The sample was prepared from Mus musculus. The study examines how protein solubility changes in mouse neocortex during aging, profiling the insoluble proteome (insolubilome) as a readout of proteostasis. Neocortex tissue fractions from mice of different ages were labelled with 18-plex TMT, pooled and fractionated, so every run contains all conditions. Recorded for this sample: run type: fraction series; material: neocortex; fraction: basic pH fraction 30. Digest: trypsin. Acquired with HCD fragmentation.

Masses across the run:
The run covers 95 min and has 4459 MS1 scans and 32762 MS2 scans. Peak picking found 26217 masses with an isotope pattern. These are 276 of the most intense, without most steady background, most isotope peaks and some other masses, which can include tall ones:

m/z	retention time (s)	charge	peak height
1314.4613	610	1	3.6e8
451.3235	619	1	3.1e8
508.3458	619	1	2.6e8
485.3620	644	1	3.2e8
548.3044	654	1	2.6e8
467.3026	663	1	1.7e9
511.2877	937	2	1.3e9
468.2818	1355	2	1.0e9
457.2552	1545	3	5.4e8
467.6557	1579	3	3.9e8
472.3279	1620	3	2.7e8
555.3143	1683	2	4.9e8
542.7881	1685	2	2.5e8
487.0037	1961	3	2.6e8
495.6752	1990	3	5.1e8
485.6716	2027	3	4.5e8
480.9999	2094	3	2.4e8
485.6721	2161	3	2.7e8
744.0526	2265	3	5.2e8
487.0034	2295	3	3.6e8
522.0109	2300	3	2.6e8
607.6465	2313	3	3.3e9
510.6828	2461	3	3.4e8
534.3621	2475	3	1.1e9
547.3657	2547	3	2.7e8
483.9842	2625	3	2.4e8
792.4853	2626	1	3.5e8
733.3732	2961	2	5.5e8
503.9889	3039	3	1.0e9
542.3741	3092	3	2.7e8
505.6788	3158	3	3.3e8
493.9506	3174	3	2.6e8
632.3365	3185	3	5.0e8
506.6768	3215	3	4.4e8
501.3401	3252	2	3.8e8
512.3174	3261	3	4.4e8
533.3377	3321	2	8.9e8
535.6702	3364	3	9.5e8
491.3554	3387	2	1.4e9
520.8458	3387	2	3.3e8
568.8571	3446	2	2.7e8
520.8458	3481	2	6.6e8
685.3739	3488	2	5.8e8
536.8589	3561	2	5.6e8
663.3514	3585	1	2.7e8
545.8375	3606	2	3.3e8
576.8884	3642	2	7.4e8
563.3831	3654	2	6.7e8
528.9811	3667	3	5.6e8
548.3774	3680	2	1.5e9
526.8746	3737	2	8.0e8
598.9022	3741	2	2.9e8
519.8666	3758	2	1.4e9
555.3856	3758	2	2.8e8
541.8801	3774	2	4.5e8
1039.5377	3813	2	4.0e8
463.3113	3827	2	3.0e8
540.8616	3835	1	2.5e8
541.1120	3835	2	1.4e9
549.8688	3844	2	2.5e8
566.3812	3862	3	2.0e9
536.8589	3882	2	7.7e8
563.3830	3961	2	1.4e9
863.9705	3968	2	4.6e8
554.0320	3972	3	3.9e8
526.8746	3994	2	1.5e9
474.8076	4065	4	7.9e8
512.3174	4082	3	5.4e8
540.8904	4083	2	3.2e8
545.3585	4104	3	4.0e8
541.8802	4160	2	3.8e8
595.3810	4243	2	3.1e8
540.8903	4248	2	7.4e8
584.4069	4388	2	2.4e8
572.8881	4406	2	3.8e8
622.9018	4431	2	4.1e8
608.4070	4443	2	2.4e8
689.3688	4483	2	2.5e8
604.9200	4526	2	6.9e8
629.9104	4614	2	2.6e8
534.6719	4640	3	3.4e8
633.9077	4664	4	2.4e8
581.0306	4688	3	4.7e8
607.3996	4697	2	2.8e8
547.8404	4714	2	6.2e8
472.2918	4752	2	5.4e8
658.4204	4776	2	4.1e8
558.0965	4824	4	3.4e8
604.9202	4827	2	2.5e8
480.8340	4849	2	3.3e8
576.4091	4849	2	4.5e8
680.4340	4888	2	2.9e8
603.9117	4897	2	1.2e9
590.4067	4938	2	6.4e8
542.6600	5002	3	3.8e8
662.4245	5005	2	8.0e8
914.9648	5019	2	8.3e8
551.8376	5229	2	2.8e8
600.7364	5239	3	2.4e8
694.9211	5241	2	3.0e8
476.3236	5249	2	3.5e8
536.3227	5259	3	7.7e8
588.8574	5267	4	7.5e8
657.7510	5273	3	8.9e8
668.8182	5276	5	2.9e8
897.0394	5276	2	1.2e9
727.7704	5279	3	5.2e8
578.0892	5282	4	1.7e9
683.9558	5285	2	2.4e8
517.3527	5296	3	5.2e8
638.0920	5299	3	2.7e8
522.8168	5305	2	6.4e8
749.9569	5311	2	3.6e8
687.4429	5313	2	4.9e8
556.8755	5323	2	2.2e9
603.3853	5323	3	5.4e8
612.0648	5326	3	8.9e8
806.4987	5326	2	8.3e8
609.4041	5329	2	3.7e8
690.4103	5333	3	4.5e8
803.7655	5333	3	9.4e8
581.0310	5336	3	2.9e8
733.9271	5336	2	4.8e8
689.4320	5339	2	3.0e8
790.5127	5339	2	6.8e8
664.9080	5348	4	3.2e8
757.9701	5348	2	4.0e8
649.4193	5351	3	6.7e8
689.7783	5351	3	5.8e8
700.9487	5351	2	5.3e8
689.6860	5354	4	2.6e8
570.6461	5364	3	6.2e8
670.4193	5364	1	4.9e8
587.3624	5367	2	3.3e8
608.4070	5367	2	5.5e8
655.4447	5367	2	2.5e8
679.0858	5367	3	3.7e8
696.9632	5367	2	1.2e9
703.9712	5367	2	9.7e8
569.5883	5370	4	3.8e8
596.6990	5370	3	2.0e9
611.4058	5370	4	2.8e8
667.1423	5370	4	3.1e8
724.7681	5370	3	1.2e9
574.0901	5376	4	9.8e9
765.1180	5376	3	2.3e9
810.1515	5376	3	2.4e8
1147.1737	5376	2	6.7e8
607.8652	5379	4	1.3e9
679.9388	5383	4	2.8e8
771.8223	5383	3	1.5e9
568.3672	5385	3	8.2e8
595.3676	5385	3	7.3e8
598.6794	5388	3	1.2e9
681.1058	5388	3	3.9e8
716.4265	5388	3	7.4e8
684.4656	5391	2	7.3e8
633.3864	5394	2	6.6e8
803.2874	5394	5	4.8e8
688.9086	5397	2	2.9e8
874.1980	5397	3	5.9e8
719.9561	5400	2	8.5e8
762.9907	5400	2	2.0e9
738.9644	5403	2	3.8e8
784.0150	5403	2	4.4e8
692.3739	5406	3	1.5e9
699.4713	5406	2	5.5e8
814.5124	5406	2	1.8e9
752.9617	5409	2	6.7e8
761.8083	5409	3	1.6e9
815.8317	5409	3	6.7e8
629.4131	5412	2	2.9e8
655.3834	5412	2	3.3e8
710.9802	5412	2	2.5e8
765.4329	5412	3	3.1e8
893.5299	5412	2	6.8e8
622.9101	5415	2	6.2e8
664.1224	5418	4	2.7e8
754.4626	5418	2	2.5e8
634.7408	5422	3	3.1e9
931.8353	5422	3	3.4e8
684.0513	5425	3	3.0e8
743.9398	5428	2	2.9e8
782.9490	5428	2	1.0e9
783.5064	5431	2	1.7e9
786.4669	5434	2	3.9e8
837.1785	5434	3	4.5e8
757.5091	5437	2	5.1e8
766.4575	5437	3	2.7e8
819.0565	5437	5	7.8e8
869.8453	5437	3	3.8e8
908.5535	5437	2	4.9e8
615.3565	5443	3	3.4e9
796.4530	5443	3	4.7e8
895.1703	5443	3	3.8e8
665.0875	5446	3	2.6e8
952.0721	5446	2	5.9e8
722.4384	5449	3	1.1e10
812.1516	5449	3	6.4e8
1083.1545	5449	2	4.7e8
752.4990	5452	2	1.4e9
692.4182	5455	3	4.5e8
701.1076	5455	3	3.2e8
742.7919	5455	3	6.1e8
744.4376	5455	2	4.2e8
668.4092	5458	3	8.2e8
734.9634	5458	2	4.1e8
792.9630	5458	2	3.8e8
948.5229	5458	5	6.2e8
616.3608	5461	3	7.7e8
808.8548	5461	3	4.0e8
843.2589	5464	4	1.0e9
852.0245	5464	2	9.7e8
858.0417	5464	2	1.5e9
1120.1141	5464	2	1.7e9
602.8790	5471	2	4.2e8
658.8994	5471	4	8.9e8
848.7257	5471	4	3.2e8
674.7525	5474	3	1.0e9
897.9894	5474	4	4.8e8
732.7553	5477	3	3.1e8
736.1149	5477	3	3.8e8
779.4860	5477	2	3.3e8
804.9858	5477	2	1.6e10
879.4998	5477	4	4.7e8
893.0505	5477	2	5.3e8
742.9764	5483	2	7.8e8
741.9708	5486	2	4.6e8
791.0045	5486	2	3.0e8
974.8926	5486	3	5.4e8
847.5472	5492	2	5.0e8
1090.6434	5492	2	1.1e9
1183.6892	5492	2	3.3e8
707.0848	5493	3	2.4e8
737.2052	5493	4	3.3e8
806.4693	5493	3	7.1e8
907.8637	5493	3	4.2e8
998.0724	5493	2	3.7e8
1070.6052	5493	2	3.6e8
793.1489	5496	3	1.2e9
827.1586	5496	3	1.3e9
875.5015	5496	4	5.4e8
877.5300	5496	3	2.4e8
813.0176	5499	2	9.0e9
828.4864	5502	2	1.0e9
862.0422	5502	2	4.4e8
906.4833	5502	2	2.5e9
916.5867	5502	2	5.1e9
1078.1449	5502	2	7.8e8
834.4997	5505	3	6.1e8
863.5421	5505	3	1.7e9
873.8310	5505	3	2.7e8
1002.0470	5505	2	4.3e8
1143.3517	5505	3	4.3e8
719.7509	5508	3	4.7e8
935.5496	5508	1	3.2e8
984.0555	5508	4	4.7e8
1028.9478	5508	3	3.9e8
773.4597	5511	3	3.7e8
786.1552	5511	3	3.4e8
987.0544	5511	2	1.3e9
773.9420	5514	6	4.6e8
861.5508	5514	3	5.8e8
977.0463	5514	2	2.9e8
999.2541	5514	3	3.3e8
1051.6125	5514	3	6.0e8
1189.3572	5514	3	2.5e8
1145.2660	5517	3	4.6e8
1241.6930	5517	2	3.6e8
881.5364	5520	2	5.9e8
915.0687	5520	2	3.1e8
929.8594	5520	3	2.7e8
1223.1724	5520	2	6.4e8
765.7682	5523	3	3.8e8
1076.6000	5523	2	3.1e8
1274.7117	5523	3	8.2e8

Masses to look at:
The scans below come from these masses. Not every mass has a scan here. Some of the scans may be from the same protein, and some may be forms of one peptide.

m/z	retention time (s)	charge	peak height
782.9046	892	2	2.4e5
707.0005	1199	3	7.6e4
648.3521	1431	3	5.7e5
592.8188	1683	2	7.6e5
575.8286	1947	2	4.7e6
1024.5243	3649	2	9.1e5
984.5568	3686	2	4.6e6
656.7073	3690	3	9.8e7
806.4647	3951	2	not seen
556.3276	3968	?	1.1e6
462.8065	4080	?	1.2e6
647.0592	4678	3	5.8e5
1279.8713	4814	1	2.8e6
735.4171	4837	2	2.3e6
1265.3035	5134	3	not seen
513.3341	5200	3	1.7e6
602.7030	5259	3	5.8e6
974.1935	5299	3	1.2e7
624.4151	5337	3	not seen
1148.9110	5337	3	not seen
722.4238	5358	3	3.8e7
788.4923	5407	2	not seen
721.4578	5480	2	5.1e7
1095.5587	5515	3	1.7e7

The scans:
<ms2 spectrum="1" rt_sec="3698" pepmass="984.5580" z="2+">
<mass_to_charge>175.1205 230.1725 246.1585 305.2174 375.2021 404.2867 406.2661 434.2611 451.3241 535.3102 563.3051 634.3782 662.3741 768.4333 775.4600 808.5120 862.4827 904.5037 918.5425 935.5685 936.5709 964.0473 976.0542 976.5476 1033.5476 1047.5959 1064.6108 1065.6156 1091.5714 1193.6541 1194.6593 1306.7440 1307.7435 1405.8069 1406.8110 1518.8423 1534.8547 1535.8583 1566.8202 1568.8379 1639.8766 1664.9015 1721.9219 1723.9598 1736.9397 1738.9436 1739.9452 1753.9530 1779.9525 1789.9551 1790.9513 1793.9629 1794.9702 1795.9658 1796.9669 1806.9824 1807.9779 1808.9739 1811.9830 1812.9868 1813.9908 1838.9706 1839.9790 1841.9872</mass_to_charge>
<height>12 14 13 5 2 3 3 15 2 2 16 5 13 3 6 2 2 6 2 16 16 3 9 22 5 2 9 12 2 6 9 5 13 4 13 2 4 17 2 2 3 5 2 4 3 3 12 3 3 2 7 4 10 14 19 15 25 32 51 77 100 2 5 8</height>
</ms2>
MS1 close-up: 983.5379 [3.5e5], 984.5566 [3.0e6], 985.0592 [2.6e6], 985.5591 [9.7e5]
Top hit: [TMTpro]-EEVLEEGAK[TMTpro]EAR
Match confidence: 99%
Runners-up: none close
Marked peaks: y1 = 175.12, y2 = 246.16, intact tag = 305.22, y3 = 375.20, a1 = 406.27, b1 = 434.26, a2 = 535.31, b2 = 563.31, a3 = 634.38, b3 = 662.37, b4 = 775.46, b5 = 904.50, y6-NH3 = 918.54, y6 = 935.57, y6 M+1 = 936.57, b6 = 1033.55, y7 = 1064.61, y8 = 1193.65, y8 M+1 = 1194.66, y9 = 1306.74, y10 = 1405.81, y11 = 1534.85

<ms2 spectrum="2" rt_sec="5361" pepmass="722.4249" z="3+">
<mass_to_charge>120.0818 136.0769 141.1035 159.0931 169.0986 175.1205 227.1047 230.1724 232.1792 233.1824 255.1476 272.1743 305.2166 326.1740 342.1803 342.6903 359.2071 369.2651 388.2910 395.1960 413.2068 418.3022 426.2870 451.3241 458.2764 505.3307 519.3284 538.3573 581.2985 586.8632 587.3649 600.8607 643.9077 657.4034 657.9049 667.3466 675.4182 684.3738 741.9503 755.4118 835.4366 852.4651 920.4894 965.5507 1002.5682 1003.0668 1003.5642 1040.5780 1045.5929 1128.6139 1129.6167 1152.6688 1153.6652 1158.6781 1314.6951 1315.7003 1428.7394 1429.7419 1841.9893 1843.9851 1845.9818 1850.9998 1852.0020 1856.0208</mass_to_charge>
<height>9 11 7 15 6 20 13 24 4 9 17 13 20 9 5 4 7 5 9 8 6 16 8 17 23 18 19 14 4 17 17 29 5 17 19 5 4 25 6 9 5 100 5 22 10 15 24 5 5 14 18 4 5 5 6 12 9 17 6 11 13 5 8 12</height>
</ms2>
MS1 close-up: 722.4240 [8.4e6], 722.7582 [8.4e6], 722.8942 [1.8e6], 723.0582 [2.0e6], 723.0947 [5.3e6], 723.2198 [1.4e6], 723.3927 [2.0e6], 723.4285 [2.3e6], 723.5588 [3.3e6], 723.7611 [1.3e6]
Top hit: [TMTpro]-K[TMTpro]NWYLPAPEVSPR
Match confidence: 99%
Runners-up: none close
Marked peaks: imm(Y) = 136.08, internal-PA-CO = 141.10, imm(W) = 159.09, internal-PA = 169.10, y1 = 175.12, internal-PE = 227.10, y2-NH3 = 255.15, y2 = 272.17, intact tag = 305.22, internal-PEV = 326.17, y3-NH3 = 342.18, y6^2 = 342.69, y3 = 359.21, b1^2 = 369.27, internal-PAPE = 395.20, internal-PEVS = 413.21, b2^2 = 426.29, y4 = 458.28, b3^2 = 519.33, internal-PAPEVS = 581.30, b4^2 = 600.86, b5^2 = 657.40, b5^2 M+1 = 657.90, y6-NH3 = 667.35, y6 = 684.37, y7 = 755.41, y8-NH3 = 835.44, y8 = 852.47, y9 = 965.55, y10 = 1128.61, y10 M+1 = 1129.62, y11 = 1314.70, y12 = 1428.74

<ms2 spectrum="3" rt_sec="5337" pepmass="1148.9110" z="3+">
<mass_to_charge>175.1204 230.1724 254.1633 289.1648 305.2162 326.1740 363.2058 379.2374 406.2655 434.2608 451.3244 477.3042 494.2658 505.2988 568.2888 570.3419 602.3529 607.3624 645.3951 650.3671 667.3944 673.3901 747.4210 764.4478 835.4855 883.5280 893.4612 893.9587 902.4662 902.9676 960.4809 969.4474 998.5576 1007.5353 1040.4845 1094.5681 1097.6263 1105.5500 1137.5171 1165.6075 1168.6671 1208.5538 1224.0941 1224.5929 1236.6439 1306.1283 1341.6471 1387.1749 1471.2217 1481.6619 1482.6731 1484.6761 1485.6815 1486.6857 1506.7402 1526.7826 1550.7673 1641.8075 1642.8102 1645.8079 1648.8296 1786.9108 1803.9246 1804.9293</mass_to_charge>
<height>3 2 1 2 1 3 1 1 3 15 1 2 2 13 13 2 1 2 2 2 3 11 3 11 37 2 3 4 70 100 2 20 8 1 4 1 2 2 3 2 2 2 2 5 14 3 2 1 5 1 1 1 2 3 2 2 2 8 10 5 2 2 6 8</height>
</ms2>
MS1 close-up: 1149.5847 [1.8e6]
Top hit: [TMTpro]-EAPAPLDVAGGEDDPRAGADAASGDAPPPALGGR
Match confidence: 99%
Runners-up: none close
Marked peaks: y1 = 175.12, internal-PR = 254.16, y3 = 289.16, intact tag = 305.22, internal-PLD = 326.17, internal-APPP = 363.21, internal-PAPL = 379.24, a1 = 406.27, b1 = 434.26, a2 = 477.30, internal-PAPLD = 494.27, b2 = 505.30, internal-PRAGAD = 568.29, y6 = 570.34, b3 = 602.35, a4 = 645.40, y7-NH3 = 650.37, y7 = 667.39, b4 = 673.39, y8-NH3 = 747.42, y8 = 764.45, y9 = 835.49, b6 = 883.53, y20-H2O^2 = 893.46, y20-NH3^2 = 893.96, y20^2 = 902.47, y20^2 M+1 = 902.97, b7 = 998.56, y11 = 1007.54, y12 = 1094.57, b8 = 1097.63, y13 = 1165.61, b9 = 1168.67, y27^2 = 1224.09, y27^2 M+1 = 1224.59, y14 = 1236.64, b13 = 1526.78, y18 = 1550.77, b14 = 1641.81, b14 M+1 = 1642.81, y20-NH3 = 1786.91, y20 = 1803.92, y20 M+1 = 1804.93

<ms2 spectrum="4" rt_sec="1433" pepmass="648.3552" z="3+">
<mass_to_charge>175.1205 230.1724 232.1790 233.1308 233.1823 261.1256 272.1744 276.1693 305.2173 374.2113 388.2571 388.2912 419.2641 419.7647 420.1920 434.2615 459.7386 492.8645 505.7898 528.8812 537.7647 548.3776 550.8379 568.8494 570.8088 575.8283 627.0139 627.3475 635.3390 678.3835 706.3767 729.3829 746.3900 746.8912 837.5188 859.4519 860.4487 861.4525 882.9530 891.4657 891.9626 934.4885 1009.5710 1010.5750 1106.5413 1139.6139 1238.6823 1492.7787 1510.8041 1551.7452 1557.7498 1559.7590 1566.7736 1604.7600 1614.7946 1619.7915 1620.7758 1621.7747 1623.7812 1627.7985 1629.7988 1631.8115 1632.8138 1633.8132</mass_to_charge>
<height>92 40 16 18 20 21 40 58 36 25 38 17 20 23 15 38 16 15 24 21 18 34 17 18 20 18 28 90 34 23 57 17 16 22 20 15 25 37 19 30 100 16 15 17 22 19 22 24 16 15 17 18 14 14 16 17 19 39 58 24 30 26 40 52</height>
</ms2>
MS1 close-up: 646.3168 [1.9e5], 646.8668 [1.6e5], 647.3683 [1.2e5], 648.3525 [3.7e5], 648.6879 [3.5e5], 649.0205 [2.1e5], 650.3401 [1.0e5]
Top hit: [TMTpro]-ESNAVEGDK[TMTpro]ETR
Match confidence: 99%
Runners-up: none close
Marked peaks: y1 = 175.12, y2 = 276.17, intact tag = 305.22, y4^2 = 419.26, b1 = 434.26, b3 = 635.34, a4 = 678.38, b4 = 706.38, y11-NH3^2 = 746.89, y4 = 837.52, b6 = 934.49, y6 = 1009.57, y6 M+1 = 1010.58, b8 = 1106.54, y11-NH3 = 1492.78

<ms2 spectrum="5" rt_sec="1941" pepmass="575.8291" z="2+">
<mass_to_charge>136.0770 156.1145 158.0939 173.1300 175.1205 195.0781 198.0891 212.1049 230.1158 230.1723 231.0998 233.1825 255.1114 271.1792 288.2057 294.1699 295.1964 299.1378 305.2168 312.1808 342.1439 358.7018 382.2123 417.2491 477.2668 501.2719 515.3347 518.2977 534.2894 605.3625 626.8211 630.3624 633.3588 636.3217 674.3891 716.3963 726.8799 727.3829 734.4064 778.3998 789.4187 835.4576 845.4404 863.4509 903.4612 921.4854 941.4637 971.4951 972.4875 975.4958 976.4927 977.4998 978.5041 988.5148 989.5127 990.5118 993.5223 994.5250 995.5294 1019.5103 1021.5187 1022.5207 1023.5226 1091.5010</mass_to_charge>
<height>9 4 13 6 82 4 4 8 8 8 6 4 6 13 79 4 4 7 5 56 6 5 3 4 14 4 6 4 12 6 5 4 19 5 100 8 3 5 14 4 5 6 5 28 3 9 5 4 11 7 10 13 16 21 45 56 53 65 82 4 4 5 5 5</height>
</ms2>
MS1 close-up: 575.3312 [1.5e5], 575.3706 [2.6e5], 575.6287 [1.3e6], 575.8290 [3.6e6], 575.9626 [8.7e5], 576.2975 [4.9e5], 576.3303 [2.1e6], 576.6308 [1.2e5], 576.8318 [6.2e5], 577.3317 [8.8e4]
Top hit: [TMTpro]-GDGVTEIR
Match confidence: 99%
Runners-up: none close
Marked peaks: y1-NH3 = 158.09, y1 = 175.12, y2-NH3 = 271.18, y2 = 288.21, intact tag = 305.22, y3 = 417.25, b2 = 477.27, y4-NH3 = 501.27, y4 = 518.30, b3 = 534.29, a4 = 605.36, b4 = 633.36, y6 = 674.39, b5-H2O = 716.40, b5 = 734.41, y7 = 789.42, a6 = 835.46, b6-H2O = 845.44, b6 = 863.45

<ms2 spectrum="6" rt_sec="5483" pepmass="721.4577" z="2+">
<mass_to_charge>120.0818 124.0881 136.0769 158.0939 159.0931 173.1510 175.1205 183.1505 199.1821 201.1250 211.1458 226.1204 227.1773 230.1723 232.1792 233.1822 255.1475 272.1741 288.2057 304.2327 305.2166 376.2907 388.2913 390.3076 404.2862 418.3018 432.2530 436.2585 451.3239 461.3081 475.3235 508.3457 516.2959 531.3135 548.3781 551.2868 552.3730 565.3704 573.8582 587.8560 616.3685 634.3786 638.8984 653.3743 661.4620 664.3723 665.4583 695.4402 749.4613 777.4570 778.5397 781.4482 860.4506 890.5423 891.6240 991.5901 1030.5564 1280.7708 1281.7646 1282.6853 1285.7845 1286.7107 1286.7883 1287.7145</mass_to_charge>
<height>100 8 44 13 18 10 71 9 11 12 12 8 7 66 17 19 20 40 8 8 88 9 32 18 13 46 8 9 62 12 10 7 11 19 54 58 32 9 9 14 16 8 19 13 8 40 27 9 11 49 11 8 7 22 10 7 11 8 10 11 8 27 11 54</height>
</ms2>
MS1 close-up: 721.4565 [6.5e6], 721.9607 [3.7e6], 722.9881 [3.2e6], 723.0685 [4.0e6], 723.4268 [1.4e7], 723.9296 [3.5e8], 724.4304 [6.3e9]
Top hit: [TMTpro]-MDLLLTK[TMTpro]
Match confidence: 99%
Runners-up: none close
Marked peaks: intact tag = 305.22, b1 = 436.26, y1 = 451.32, b2 = 551.29, y2 = 552.37, b3 = 664.37, y3 = 665.46, a4 = 749.46, b4 = 777.46, y4 = 778.54, b5 = 890.54, y5 = 891.62, b6 = 991.59

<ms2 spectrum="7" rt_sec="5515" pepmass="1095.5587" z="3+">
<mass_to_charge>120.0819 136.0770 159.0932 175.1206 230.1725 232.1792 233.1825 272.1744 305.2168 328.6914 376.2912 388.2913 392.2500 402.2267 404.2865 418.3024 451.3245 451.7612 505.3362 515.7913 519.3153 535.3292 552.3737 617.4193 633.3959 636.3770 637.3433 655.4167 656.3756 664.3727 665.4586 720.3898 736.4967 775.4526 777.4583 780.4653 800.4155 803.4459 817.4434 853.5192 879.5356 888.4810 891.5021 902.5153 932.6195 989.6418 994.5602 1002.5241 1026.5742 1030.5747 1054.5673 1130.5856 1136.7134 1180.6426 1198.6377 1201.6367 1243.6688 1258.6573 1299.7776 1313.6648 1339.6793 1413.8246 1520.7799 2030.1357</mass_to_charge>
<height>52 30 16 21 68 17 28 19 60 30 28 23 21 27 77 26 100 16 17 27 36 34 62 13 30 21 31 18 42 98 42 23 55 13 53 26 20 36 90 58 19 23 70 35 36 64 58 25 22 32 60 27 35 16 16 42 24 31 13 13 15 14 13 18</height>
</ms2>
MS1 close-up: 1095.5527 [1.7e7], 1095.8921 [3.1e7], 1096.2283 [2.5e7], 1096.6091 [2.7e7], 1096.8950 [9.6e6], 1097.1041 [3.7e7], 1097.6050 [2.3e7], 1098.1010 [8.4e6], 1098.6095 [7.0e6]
Top hit: [TMTpro]-VDHFVQWGVDNYNYLQNAPPGFFPR
Match confidence: 99%
Runners-up: none close
Marked peaks: imm(F) = 120.08, imm(Y) = 136.08, imm(W) = 159.09, y1 = 175.12, y2 = 272.17, intact tag = 305.22, b3^2 = 328.69, a1 = 376.29, b4^2 = 402.23, b1 = 404.29, b5^2 = 451.76, b6^2 = 515.79, b2 = 519.32, b8^2 = 637.34, b3 = 656.38, y6 = 720.39, a4 = 775.45, y7-NH3 = 800.42, b4 = 803.45, y7 = 817.44, y8 = 888.48, b5 = 902.52, y9 = 1002.52, b6 = 1030.57, y10 = 1130.59, b7-H2O = 1198.64, y11 = 1243.67, y13 = 1520.78

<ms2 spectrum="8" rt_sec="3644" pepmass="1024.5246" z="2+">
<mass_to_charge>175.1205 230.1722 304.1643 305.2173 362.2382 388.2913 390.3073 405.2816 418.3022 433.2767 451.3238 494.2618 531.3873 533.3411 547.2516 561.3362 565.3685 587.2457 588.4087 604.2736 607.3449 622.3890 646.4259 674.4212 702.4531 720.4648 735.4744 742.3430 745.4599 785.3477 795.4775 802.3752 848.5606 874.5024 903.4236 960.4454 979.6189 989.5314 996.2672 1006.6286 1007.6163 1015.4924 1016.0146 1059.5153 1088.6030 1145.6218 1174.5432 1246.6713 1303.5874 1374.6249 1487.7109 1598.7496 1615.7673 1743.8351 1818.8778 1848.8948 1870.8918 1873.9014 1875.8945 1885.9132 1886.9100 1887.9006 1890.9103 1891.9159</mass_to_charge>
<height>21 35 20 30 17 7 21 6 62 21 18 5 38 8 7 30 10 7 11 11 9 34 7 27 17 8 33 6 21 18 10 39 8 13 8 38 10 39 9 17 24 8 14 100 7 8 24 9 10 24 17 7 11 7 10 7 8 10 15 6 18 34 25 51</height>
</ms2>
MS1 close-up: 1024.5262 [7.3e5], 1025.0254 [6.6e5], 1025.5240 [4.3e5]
Top hit: [TMTpro]-GAQLAEDVGTPTGGGEER
Match confidence: 99%
Runners-up: none close
Marked peaks: y1 = 175.12, y2 = 304.16, intact tag = 305.22, b1 = 362.24, a2 = 405.28, b2 = 433.28, a3 = 533.34, y5 = 547.25, b3 = 561.34, y6-NH3 = 587.25, y6 = 604.27, a4 = 646.43, b4 = 674.42, b5 = 745.46, y8-NH3 = 785.35, y8 = 802.38, b6 = 874.50, y9 = 903.42, y10 = 960.45, b7 = 989.53, precursor-NH3^2 = 1016.01, y11 = 1059.52, b8 = 1088.60, b9 = 1145.62, y12 = 1174.54, b10 = 1246.67, y13 = 1303.59, y14 = 1374.62, y15 = 1487.71, y16-NH3 = 1598.75, y16 = 1615.77

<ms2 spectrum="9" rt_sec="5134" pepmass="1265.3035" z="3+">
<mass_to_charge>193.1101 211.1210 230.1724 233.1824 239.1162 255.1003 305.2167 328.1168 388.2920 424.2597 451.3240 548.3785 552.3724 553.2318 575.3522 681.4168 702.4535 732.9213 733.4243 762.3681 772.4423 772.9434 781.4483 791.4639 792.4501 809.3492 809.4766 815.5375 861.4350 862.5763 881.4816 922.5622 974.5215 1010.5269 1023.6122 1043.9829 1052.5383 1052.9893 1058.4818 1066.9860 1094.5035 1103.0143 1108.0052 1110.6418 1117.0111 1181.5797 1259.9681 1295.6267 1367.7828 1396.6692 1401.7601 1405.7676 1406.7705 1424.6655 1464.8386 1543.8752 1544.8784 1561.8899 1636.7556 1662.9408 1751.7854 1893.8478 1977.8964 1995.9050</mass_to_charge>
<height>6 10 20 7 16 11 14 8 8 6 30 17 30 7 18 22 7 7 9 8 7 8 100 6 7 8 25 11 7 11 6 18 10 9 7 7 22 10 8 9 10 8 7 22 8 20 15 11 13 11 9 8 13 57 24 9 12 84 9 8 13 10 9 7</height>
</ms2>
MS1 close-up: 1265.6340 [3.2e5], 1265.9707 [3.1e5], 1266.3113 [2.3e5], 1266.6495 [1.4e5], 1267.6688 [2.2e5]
Top hit: [Acetyl]-TEMSEK[TMTpro]ENEPDDAATHTPPGTVSTLQETK[TMTpro]
Match confidence: 99%
Runners-up: none close
Marked peaks: internal-TH-CO = 211.12, internal-TH = 239.12, b2-H2O = 255.10, intact tag = 305.22, internal-PDD = 328.12, y1 = 451.32, y2 = 552.37, y3 = 681.42, y11^2 = 732.92, y11^2 M+1 = 733.42, y12-H2O^2 = 772.44, y12-H2O^2 M+1 = 772.94, y12^2 = 781.45, y4-H2O = 791.46, y4-NH3 = 792.45, y4 = 809.48, y5 = 922.56, y6 = 1023.61, b6 = 1052.54, b17-H2O^2 = 1108.01, y7 = 1110.64, b17^2 = 1117.01, b7 = 1181.58, b8 = 1295.63, y10 = 1367.78, a9 = 1396.67, b9 = 1424.67, y11 = 1464.84, y12-H2O = 1543.88, y12-H2O M+1 = 1544.88, y12 = 1561.89, b11 = 1636.76, y13 = 1662.94, b12 = 1751.79, b14 = 1893.85

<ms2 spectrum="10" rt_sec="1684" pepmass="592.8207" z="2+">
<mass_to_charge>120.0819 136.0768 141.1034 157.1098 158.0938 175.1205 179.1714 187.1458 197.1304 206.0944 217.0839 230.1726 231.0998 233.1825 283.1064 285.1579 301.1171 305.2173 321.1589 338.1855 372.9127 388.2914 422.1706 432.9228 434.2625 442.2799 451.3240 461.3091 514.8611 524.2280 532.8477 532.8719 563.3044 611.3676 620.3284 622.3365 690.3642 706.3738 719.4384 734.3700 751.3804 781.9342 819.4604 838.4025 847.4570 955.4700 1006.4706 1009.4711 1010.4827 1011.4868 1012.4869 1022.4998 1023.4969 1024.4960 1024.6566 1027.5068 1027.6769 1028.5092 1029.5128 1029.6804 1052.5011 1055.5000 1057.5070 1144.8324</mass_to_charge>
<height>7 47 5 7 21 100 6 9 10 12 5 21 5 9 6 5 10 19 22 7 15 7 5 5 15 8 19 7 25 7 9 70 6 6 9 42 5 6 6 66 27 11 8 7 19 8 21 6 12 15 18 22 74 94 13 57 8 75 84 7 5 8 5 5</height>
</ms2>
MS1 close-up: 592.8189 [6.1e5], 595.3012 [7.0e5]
Top hit: [TMTpro]-EEGNLYR
Match confidence: 99%
Runners-up: none close
Marked peaks: imm(Y) = 136.08, y1-H2O = 157.11, y1-NH3 = 158.09, y1 = 175.12, internal-EGN-H2O = 283.11, internal-GNL = 285.16, internal-EGN = 301.12, intact tag = 305.22, y2-NH3 = 321.16, y2 = 338.19, b1 = 434.26, b2 = 563.30, b3 = 620.33, y5 = 622.34, a4 = 706.37, b4 = 734.37, y6 = 751.38, a5 = 819.46, b5 = 847.46

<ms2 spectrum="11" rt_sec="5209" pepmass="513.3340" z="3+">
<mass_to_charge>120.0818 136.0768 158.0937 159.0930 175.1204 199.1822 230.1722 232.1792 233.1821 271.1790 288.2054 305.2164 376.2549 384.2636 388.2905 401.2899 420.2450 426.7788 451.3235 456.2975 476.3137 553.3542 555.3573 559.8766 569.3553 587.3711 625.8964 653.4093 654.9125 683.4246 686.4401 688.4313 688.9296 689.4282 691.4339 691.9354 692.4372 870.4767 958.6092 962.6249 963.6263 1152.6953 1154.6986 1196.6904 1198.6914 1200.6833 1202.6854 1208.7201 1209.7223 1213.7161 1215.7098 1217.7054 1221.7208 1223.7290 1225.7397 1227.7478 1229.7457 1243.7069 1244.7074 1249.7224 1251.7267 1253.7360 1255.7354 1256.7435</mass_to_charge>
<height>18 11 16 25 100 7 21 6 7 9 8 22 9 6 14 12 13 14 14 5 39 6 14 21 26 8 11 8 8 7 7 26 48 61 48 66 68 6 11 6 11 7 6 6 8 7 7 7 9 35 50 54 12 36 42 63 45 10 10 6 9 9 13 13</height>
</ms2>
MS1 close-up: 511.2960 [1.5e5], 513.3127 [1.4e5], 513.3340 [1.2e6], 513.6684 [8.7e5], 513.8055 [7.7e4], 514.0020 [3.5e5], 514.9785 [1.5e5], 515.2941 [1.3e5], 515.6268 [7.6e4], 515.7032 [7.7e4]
Top hit: [TMTpro]-DK[TMTpro]VWLLR
Match confidence: 99%
Runners-up: none close
Marked peaks: y1-NH3 = 158.09, imm(W) = 159.09, y1 = 175.12, y2-NH3 = 271.18, y2 = 288.21, intact tag = 305.22, y3-NH3 = 384.26, y3 = 401.29, b1 = 420.25, b2^2 = 426.78, b3^2 = 476.31, y6^2 = 559.88, b4^2 = 569.36, y4 = 587.37, b5^2 = 625.90, y5 = 686.44

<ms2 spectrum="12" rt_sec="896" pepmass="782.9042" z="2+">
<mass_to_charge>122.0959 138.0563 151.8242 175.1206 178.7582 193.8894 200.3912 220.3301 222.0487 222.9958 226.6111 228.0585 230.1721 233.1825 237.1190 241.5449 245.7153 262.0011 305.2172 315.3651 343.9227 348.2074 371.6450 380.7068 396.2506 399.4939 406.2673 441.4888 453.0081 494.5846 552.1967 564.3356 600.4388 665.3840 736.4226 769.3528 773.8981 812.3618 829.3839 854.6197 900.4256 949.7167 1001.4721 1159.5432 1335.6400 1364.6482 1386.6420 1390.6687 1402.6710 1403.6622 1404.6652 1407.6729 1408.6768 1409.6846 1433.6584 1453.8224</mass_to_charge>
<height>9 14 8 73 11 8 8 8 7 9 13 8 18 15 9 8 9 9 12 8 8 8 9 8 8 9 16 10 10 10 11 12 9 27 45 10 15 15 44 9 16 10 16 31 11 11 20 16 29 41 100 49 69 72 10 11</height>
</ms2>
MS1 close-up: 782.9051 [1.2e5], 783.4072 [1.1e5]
Top hit: [TMTpro]-TSATAPAGGEQDR
Match confidence: 90%
Runners-up: none close
Marked peaks: y1 = 175.12, intact tag = 305.22, b1 = 406.27, b3 = 564.34, b4 = 665.38, b5 = 736.42, precursor-H2O^2 = 773.90, y8-NH3 = 812.36, y8 = 829.38, y9 = 900.43, y10 = 1001.47, y12 = 1159.54

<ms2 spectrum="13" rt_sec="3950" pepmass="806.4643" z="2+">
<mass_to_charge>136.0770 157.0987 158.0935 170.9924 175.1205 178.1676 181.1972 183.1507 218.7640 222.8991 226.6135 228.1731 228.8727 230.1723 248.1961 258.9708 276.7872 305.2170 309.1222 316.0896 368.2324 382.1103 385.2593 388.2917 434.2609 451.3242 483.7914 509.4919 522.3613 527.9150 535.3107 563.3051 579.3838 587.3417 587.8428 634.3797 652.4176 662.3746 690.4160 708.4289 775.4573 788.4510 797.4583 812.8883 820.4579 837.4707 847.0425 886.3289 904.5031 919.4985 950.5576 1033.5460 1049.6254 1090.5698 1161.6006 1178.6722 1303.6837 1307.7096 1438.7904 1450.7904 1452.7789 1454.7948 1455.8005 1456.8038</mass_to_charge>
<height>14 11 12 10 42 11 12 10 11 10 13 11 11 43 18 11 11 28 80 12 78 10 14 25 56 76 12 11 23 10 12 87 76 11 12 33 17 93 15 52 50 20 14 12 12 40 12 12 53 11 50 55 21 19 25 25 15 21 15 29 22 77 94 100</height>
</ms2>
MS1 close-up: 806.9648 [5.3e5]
Compared with scan 1, the neutral mass is about 356.19 Da lighter. Recurring here: scan 1's b1, b2, b3, b4, b5 and b6. Moved by the same mass: scan 1's y6 to 579.38 (y3 here), y7 to 708.43 (y4 here), y8 to 837.47 (y5 here), y9 to 950.56 (y6 here), y10 to 1049.63 (y7 here).
Top hit: [TMTpro]-EEVLEEGAK[TMTpro]
Match confidence: 99%
Runners-up: none close
Marked peaks: intact tag = 305.22, b1 = 434.26, y1 = 451.32, y2 = 522.36, a2 = 535.31, b2 = 563.31, y3 = 579.38, a3 = 634.38, b3 = 662.37, y4-H2O = 690.42, y4 = 708.43, b4 = 775.46, precursor-H2O^2 = 797.46, y5 = 837.47, b5 = 904.50, y6 = 950.56, b6 = 1033.55, y7 = 1049.63, b7 = 1090.57, b8 = 1161.60, y8 = 1178.67

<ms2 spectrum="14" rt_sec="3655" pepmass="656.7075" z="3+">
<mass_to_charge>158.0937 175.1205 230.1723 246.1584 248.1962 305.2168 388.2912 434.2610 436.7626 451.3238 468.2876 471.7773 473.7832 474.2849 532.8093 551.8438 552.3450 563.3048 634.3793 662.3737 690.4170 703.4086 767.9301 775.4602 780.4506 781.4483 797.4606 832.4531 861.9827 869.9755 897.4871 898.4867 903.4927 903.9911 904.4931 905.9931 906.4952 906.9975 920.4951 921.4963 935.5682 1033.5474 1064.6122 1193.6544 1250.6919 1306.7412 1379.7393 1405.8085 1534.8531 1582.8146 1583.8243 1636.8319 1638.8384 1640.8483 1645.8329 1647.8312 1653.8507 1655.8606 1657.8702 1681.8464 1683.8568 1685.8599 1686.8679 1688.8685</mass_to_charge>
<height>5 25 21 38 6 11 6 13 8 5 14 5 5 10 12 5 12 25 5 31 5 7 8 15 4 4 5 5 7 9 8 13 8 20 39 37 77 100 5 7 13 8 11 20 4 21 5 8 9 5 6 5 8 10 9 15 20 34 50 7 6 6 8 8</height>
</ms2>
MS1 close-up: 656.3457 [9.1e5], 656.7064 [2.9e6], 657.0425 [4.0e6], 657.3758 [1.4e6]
The same neutral mass as scan 1, in a different charge state. Recurring here: that scan's y1, y2, y6, y7, y8, y9, y10 and y11.
Top hit: [TMTpro]-EEVLEEGAK[TMTpro]EAR
Match confidence: 99%
Runners-up: none close
Marked peaks: y1-NH3 = 158.09, y1 = 175.12, y2 = 246.16, intact tag = 305.22, b1 = 434.26, y6^2 = 468.29, y7^2 = 532.81, b2 = 563.30, a3 = 634.38, b3 = 662.37, internal-EGAK[TMTpro] = 690.42, y10^2 = 703.41, y11^2 = 767.93, b4 = 775.46, b9^2 = 797.46, b10^2 = 861.98, y6 = 935.57, b6 = 1033.55, y7 = 1064.61, y8 = 1193.65, y9 = 1306.74, y10 = 1405.81, y11 = 1534.85

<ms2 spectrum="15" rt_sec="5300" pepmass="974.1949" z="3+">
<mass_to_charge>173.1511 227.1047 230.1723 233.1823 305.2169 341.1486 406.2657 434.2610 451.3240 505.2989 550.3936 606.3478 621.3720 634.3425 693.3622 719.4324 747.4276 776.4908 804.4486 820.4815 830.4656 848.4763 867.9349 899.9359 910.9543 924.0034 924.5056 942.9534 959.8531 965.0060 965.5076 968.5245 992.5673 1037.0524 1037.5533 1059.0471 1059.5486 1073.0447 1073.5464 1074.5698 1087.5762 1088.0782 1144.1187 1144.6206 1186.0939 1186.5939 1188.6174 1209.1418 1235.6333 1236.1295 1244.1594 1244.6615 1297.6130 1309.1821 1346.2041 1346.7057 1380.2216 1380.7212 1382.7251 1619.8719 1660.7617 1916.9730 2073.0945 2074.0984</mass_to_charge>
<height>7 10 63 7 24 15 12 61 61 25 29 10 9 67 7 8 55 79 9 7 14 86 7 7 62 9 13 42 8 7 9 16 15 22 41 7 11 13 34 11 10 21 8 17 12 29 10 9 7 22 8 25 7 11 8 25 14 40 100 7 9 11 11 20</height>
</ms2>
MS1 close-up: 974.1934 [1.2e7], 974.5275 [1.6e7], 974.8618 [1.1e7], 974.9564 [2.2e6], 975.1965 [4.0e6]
Top hit: [TMTpro]-EAELTPENIAAAREESEPEVK[TMTpro]
Match confidence: 99%
Runners-up: none close
Marked peaks: internal-PE = 227.10, intact tag = 305.22, internal-PEN = 341.15, a1 = 406.27, b1 = 434.26, y1 = 451.32, b2 = 505.30, y2 = 550.39, a3 = 606.35, b3 = 634.34, a4 = 719.43, b4 = 747.43, y4 = 776.49, a5 = 820.48, b5-H2O = 830.47, b5 = 848.48, y14^2 = 924.00, y14^2 M+1 = 924.51, b15^2 = 965.01, b15^2 M+1 = 965.51, precursor-NH3^3 = 968.52, y6 = 992.57, y16^2 = 1037.05, y16^2 M+1 = 1037.55, b17^2 = 1073.04, b7 = 1074.57, y17^2 = 1087.58, y17^2 M+1 = 1088.08, y18^2 = 1144.12, y18^2 M+1 = 1144.62, b19^2 = 1186.09, b19^2 M+1 = 1186.59, b8 = 1188.62, b20^2 = 1235.63, y20^2 = 1244.16, y12 = 1619.87, y16 = 2073.09, y16 M+1 = 2074.10

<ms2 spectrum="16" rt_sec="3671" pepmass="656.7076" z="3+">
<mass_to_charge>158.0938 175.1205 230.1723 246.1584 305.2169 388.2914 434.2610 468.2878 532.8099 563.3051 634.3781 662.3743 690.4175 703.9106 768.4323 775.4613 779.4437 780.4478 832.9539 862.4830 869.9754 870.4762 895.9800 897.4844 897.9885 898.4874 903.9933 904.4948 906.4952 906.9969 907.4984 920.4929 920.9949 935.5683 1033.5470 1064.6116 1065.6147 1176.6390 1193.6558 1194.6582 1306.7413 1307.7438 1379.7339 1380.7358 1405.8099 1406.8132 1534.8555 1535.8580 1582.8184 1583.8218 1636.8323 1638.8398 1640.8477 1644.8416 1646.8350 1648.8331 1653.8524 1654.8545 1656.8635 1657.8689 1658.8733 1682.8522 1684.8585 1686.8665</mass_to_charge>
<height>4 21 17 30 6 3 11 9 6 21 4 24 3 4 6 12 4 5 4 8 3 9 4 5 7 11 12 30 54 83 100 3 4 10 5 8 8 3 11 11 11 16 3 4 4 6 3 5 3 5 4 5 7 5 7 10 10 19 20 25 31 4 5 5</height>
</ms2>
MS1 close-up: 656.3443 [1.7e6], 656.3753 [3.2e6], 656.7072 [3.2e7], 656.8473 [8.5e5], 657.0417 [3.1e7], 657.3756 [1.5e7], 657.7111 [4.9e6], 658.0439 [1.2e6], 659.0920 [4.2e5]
The same precursor as scan 14 and at about the same time. Recurring here: scan 14's y6, y6^2, y7, y7^2, y8, y9, y10 and y11.
Top hit: [TMTpro]-EEVLEEGAK[TMTpro]EAR
Match confidence: 99%
Runners-up: none close
Marked peaks: y1-NH3 = 158.09, y1 = 175.12, y2 = 246.16, intact tag = 305.22, b1 = 434.26, y6^2 = 468.29, y7^2 = 532.81, b2 = 563.31, a3 = 634.38, b3 = 662.37, internal-EGAK[TMTpro] = 690.42, b4 = 775.46, b5 = 904.49, y6 = 935.57, b6 = 1033.55, y7 = 1064.61, y7 M+1 = 1065.61, y8-NH3 = 1176.64, y8 = 1193.66, y8 M+1 = 1194.66, y9 = 1306.74, y9 M+1 = 1307.74, y10 = 1405.81, y11 = 1534.86, y11 M+1 = 1535.86

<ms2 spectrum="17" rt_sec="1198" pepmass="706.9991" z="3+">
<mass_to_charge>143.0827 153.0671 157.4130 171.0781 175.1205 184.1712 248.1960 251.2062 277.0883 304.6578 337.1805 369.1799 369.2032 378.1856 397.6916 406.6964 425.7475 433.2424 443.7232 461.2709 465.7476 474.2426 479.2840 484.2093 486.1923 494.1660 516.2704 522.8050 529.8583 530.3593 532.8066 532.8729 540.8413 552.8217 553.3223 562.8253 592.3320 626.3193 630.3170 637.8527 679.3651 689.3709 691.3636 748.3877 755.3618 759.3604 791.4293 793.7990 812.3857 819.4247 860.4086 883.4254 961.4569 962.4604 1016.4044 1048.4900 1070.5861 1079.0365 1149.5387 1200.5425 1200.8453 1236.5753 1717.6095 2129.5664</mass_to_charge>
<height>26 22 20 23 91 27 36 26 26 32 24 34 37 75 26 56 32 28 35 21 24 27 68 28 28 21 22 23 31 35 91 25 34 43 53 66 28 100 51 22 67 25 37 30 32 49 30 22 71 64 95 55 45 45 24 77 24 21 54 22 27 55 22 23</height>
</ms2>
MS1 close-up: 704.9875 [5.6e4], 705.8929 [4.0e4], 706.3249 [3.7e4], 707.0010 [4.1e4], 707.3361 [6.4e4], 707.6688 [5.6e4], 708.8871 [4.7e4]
Top hit: [TMTpro]-SSM[Oxidation]EGASTSTTENFGHR
Match confidence: 99%
Runners-up: none close
Marked peaks: y1 = 175.12, y3 = 369.20, b2-H2O = 461.27, b2 = 479.28, y4 = 516.27, b3 = 626.32, y5 = 630.32, b4-CH4SO = 691.36, b5-CH4SO = 748.39, b4 = 755.36, y6 = 759.36, b5 = 812.39, b6-CH4SO = 819.42, y7 = 860.41, b6 = 883.43, y8 = 961.46, y8 M+1 = 962.46, y9 = 1048.49, y10 = 1149.54, y11 = 1236.58

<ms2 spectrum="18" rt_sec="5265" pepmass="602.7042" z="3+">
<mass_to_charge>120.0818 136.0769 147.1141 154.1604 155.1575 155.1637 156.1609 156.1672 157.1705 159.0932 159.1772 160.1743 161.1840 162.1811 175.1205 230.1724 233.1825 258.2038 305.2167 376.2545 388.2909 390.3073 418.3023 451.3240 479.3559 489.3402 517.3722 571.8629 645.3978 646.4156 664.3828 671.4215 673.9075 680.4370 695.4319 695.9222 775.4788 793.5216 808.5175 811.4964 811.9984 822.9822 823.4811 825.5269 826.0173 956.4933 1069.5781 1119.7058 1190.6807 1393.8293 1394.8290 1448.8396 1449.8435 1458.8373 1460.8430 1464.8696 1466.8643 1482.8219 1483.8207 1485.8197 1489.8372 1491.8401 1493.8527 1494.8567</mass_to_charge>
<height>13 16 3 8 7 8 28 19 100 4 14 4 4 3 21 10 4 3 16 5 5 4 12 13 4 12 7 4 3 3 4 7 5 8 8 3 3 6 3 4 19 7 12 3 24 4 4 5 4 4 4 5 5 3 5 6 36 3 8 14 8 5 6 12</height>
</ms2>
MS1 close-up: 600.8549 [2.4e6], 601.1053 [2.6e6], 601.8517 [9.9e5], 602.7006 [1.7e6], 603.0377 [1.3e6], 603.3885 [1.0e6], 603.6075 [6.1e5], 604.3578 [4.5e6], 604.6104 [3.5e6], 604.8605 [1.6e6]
Top hit: [TMTpro]-K[TMTpro]IYEFTLQR
Match confidence: 90%
Runners-up: none close
Marked peaks: imm(F) = 120.08, imm(Y) = 136.08, y1 = 175.12, intact tag = 305.22, b4^2 = 571.86, b5^2 = 645.40, y5 = 664.38, b6^2 = 695.92, y7 = 956.49, y8 = 1069.58

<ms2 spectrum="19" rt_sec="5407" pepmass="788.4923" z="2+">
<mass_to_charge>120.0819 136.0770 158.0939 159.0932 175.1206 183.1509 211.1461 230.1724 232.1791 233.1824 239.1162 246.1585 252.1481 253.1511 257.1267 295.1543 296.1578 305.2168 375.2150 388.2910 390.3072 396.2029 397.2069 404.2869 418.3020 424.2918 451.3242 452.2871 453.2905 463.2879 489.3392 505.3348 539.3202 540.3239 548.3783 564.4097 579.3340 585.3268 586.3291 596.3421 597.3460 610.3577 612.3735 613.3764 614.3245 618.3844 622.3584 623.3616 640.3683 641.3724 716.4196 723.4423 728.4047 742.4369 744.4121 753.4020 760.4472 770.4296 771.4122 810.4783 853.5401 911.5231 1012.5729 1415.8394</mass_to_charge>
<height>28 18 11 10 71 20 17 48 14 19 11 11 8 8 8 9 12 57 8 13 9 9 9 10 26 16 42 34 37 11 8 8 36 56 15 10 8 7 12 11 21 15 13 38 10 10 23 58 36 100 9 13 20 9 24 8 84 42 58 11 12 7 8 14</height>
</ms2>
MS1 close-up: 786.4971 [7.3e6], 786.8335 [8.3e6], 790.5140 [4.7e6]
Top hit: [TMTpro]-GTFLSTTLK[TMTpro]
Match confidence: 90%
Runners-up: none close
Marked peaks: imm(F) = 120.08, intact tag = 305.22, y1 = 451.32, b2 = 463.29, y2 = 564.41, b3 = 610.36, b4 = 723.44, b5 = 810.48, y5 = 853.54, b6 = 911.52, b7 = 1012.57

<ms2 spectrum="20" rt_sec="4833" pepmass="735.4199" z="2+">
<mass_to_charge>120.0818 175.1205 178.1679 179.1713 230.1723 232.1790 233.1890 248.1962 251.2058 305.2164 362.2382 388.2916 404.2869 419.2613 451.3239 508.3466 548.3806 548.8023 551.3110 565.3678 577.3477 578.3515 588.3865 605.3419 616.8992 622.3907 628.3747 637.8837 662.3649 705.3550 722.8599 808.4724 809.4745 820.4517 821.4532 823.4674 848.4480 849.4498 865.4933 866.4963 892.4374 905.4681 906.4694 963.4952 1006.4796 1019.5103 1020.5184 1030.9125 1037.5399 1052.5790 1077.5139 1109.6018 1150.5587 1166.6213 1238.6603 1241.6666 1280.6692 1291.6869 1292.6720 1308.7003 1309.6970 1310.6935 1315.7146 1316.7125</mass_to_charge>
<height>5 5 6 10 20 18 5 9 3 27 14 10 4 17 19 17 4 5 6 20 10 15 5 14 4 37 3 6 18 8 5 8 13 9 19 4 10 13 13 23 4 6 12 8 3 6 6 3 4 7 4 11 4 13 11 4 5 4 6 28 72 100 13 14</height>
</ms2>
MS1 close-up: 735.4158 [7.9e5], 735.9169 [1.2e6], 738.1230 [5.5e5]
Top hit: [TMTpro]-GGWGWGGGK[TMTpro]
Match confidence: 99%
Runners-up: none close
Marked peaks: intact tag = 305.22, b1 = 362.24, b2 = 419.26, y1 = 451.32, y2 = 508.35, y3 = 565.37, a3 = 577.35, b3 = 605.34, y4 = 622.39, b4 = 662.36, y5 = 808.47, a5 = 820.45, b5 = 848.45, y6 = 865.49, b6 = 905.47, b8 = 1019.51, b8 M+1 = 1020.52

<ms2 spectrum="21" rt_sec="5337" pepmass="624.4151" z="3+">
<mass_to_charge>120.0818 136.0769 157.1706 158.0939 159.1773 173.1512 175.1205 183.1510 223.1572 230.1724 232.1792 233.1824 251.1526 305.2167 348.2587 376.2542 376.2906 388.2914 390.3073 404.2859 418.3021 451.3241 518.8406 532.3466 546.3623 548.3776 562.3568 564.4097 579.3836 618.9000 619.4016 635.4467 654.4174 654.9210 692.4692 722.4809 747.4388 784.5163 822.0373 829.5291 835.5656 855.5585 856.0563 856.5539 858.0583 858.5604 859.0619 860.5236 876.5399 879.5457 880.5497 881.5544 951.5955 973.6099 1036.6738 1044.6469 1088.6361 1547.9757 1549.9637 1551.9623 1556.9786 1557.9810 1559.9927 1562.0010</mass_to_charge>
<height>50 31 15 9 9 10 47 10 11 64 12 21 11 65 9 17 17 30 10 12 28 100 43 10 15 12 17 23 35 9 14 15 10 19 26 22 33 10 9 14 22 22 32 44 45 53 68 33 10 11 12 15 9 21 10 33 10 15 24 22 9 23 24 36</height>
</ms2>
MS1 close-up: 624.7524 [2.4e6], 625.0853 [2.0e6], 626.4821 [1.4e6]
Top hit: [TMTpro]-AK[TMTpro]LDISAIK[TMTpro]
Match confidence: 99%
Runners-up: none close
Marked peaks: intact tag = 305.22, a1 = 348.26, b1 = 376.25, y1 = 451.32, b4^2 = 518.84, y7^2 = 532.35, y2 = 564.41, b6^2 = 618.90, y3 = 635.45, b7^2 = 654.42, y4 = 722.48, y5 = 835.57, b4 = 1036.67

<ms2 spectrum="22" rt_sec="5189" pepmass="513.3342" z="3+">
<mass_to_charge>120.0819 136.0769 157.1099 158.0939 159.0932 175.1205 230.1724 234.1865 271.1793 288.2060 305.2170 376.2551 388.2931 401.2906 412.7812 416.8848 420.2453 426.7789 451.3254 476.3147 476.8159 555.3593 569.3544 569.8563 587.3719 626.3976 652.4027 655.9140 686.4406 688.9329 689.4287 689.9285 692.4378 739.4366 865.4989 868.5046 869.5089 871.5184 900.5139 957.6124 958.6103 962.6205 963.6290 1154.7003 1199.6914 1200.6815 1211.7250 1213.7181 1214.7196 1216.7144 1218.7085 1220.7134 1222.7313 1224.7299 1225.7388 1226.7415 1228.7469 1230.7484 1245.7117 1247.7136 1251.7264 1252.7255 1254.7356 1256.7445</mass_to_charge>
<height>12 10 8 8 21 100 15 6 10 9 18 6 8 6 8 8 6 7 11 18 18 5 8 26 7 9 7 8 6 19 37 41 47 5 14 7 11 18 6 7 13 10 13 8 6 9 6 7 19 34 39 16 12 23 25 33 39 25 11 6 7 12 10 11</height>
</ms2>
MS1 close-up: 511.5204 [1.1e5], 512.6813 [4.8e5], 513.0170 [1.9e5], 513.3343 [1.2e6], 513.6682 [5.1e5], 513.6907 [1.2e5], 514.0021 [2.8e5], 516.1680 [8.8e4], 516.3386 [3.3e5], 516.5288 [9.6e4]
The same precursor as scan 11 and at about the same time. Shared peaks include that scan's b2^2, b3^2, b4^2, y1, y2, y3, y4 and y5.
Top hit: [TMTpro]-DK[TMTpro]VWLLR
Match confidence: 99%
Runners-up: none close
Marked peaks: y1-H2O = 157.11, y1-NH3 = 158.09, imm(W) = 159.09, y1 = 175.12, y2-NH3 = 271.18, y2 = 288.21, intact tag = 305.22, y3 = 401.29, b1 = 420.25, b2^2 = 426.78, b3^2 = 476.31, b3^2 M+1 = 476.82, b4^2 = 569.35, y4 = 587.37, y5 = 686.44

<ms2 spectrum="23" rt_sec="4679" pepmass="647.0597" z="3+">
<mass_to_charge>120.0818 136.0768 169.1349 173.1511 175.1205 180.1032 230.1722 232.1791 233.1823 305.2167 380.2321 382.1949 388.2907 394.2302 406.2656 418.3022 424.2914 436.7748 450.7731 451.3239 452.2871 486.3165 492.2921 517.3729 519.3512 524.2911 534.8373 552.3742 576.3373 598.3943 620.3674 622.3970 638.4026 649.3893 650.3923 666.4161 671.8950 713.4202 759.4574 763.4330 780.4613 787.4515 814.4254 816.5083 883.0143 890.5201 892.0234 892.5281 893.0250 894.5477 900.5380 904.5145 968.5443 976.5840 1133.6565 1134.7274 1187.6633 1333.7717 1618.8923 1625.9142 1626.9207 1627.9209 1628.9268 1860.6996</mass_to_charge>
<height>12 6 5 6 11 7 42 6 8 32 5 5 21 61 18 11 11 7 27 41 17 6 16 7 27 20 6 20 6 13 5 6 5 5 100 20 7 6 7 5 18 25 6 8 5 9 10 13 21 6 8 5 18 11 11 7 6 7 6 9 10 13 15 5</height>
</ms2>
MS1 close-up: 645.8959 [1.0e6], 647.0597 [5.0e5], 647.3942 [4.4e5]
Top hit: [TMTpro]-FSK[TMTpro]PTGDFK[TMTpro]
Match confidence: 90%
Runners-up: none close
Marked peaks: imm(F) = 120.08, intact tag = 305.22, a1 = 424.29, y1 = 451.32, b1 = 452.29, b3^2 = 486.32, y2 = 598.39, y3 = 713.42, y6 = 968.54

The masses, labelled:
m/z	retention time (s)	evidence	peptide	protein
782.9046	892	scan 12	[TMTpro]-TSATAPAGGEQDR	Cacna1b
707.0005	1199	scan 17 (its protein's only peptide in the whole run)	[TMTpro]-SSM[Oxidation]EGASTSTTENFGHR	Fbxo11 (rests on one peptide)
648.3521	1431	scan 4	[TMTpro]-ESNAVEGDK[TMTpro]ETR	Cacna1b
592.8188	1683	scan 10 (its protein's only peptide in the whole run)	[TMTpro]-EEGNLYR	Msto1 (rests on one peptide)
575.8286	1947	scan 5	[TMTpro]-GDGVTEIR	Trappc3
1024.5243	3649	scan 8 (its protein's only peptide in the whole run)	[TMTpro]-GAQLAEDVGTPTGGGEER	Pank1 (rests on one peptide)
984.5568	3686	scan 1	[TMTpro]-EEVLEEGAK[TMTpro]EAR	Map1a
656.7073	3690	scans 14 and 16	[TMTpro]-EEVLEEGAK[TMTpro]EAR	Map1a
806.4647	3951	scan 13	[TMTpro]-EEVLEEGAK[TMTpro]	Map1a
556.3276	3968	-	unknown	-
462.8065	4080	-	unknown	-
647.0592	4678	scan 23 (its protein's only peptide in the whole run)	[TMTpro]-FSK[TMTpro]PTGDFK[TMTpro]	Nup153 (rests on one peptide)
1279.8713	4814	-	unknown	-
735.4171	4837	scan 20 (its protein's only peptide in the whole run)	[TMTpro]-GGWGWGGGK[TMTpro]	Fbll1 (rests on one peptide)
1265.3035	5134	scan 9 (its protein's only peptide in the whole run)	[Acetyl]-TEMSEK[TMTpro]ENEPDDAATHTPPGTVSTLQETK[TMTpro]	Stac2 (rests on one peptide)
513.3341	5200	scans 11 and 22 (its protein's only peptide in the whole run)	[TMTpro]-DK[TMTpro]VWLLR	Sulf2 (rests on one peptide)
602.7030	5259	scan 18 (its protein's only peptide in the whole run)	[TMTpro]-K[TMTpro]IYEFTLQR	Myo1b (rests on one peptide)
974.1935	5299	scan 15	[TMTpro]-EAELTPENIAAAREESEPEVK[TMTpro]	Map1a
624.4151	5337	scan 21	[TMTpro]-AK[TMTpro]LDISAIK[TMTpro]	Plcl1
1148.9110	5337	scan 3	[TMTpro]-EAPAPLDVAGGEDDPRAGADAASGDAPPPALGGR	Plcl1
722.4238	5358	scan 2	[TMTpro]-K[TMTpro]NWYLPAPEVSPR	Ermp1
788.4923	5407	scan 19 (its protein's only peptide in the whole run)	[TMTpro]-GTFLSTTLK[TMTpro]	Magi2 (rests on one peptide)
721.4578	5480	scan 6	[TMTpro]-MDLLLTK[TMTpro]	Scyl2
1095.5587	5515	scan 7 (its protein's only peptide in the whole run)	[TMTpro]-VDHFVQWGVDNYNYLQNAPPGFFPR	Apoo (rests on one peptide)

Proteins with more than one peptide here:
- Scans 1, 13, 14, 15 and 16: 3 peptides of Microtubule-associated protein 1A (Map1a, Q9QYR6). These scans cover residues 338-349 and 629-649 of its 2776 residues.
- Scans 3 and 21: 2 peptides of Inactive phospholipase C-like protein 1 (Plcl1, Q3USB7). These scans cover residues 9-42 and 157-165 of its 1096 residues.
- Scans 4 and 12: 2 peptides of Voltage-dependent N-type calcium channel subunit alpha-1B (Cacna1b, O55017). These scans cover residues 860-872 and 996-1007 of its 2327 residues.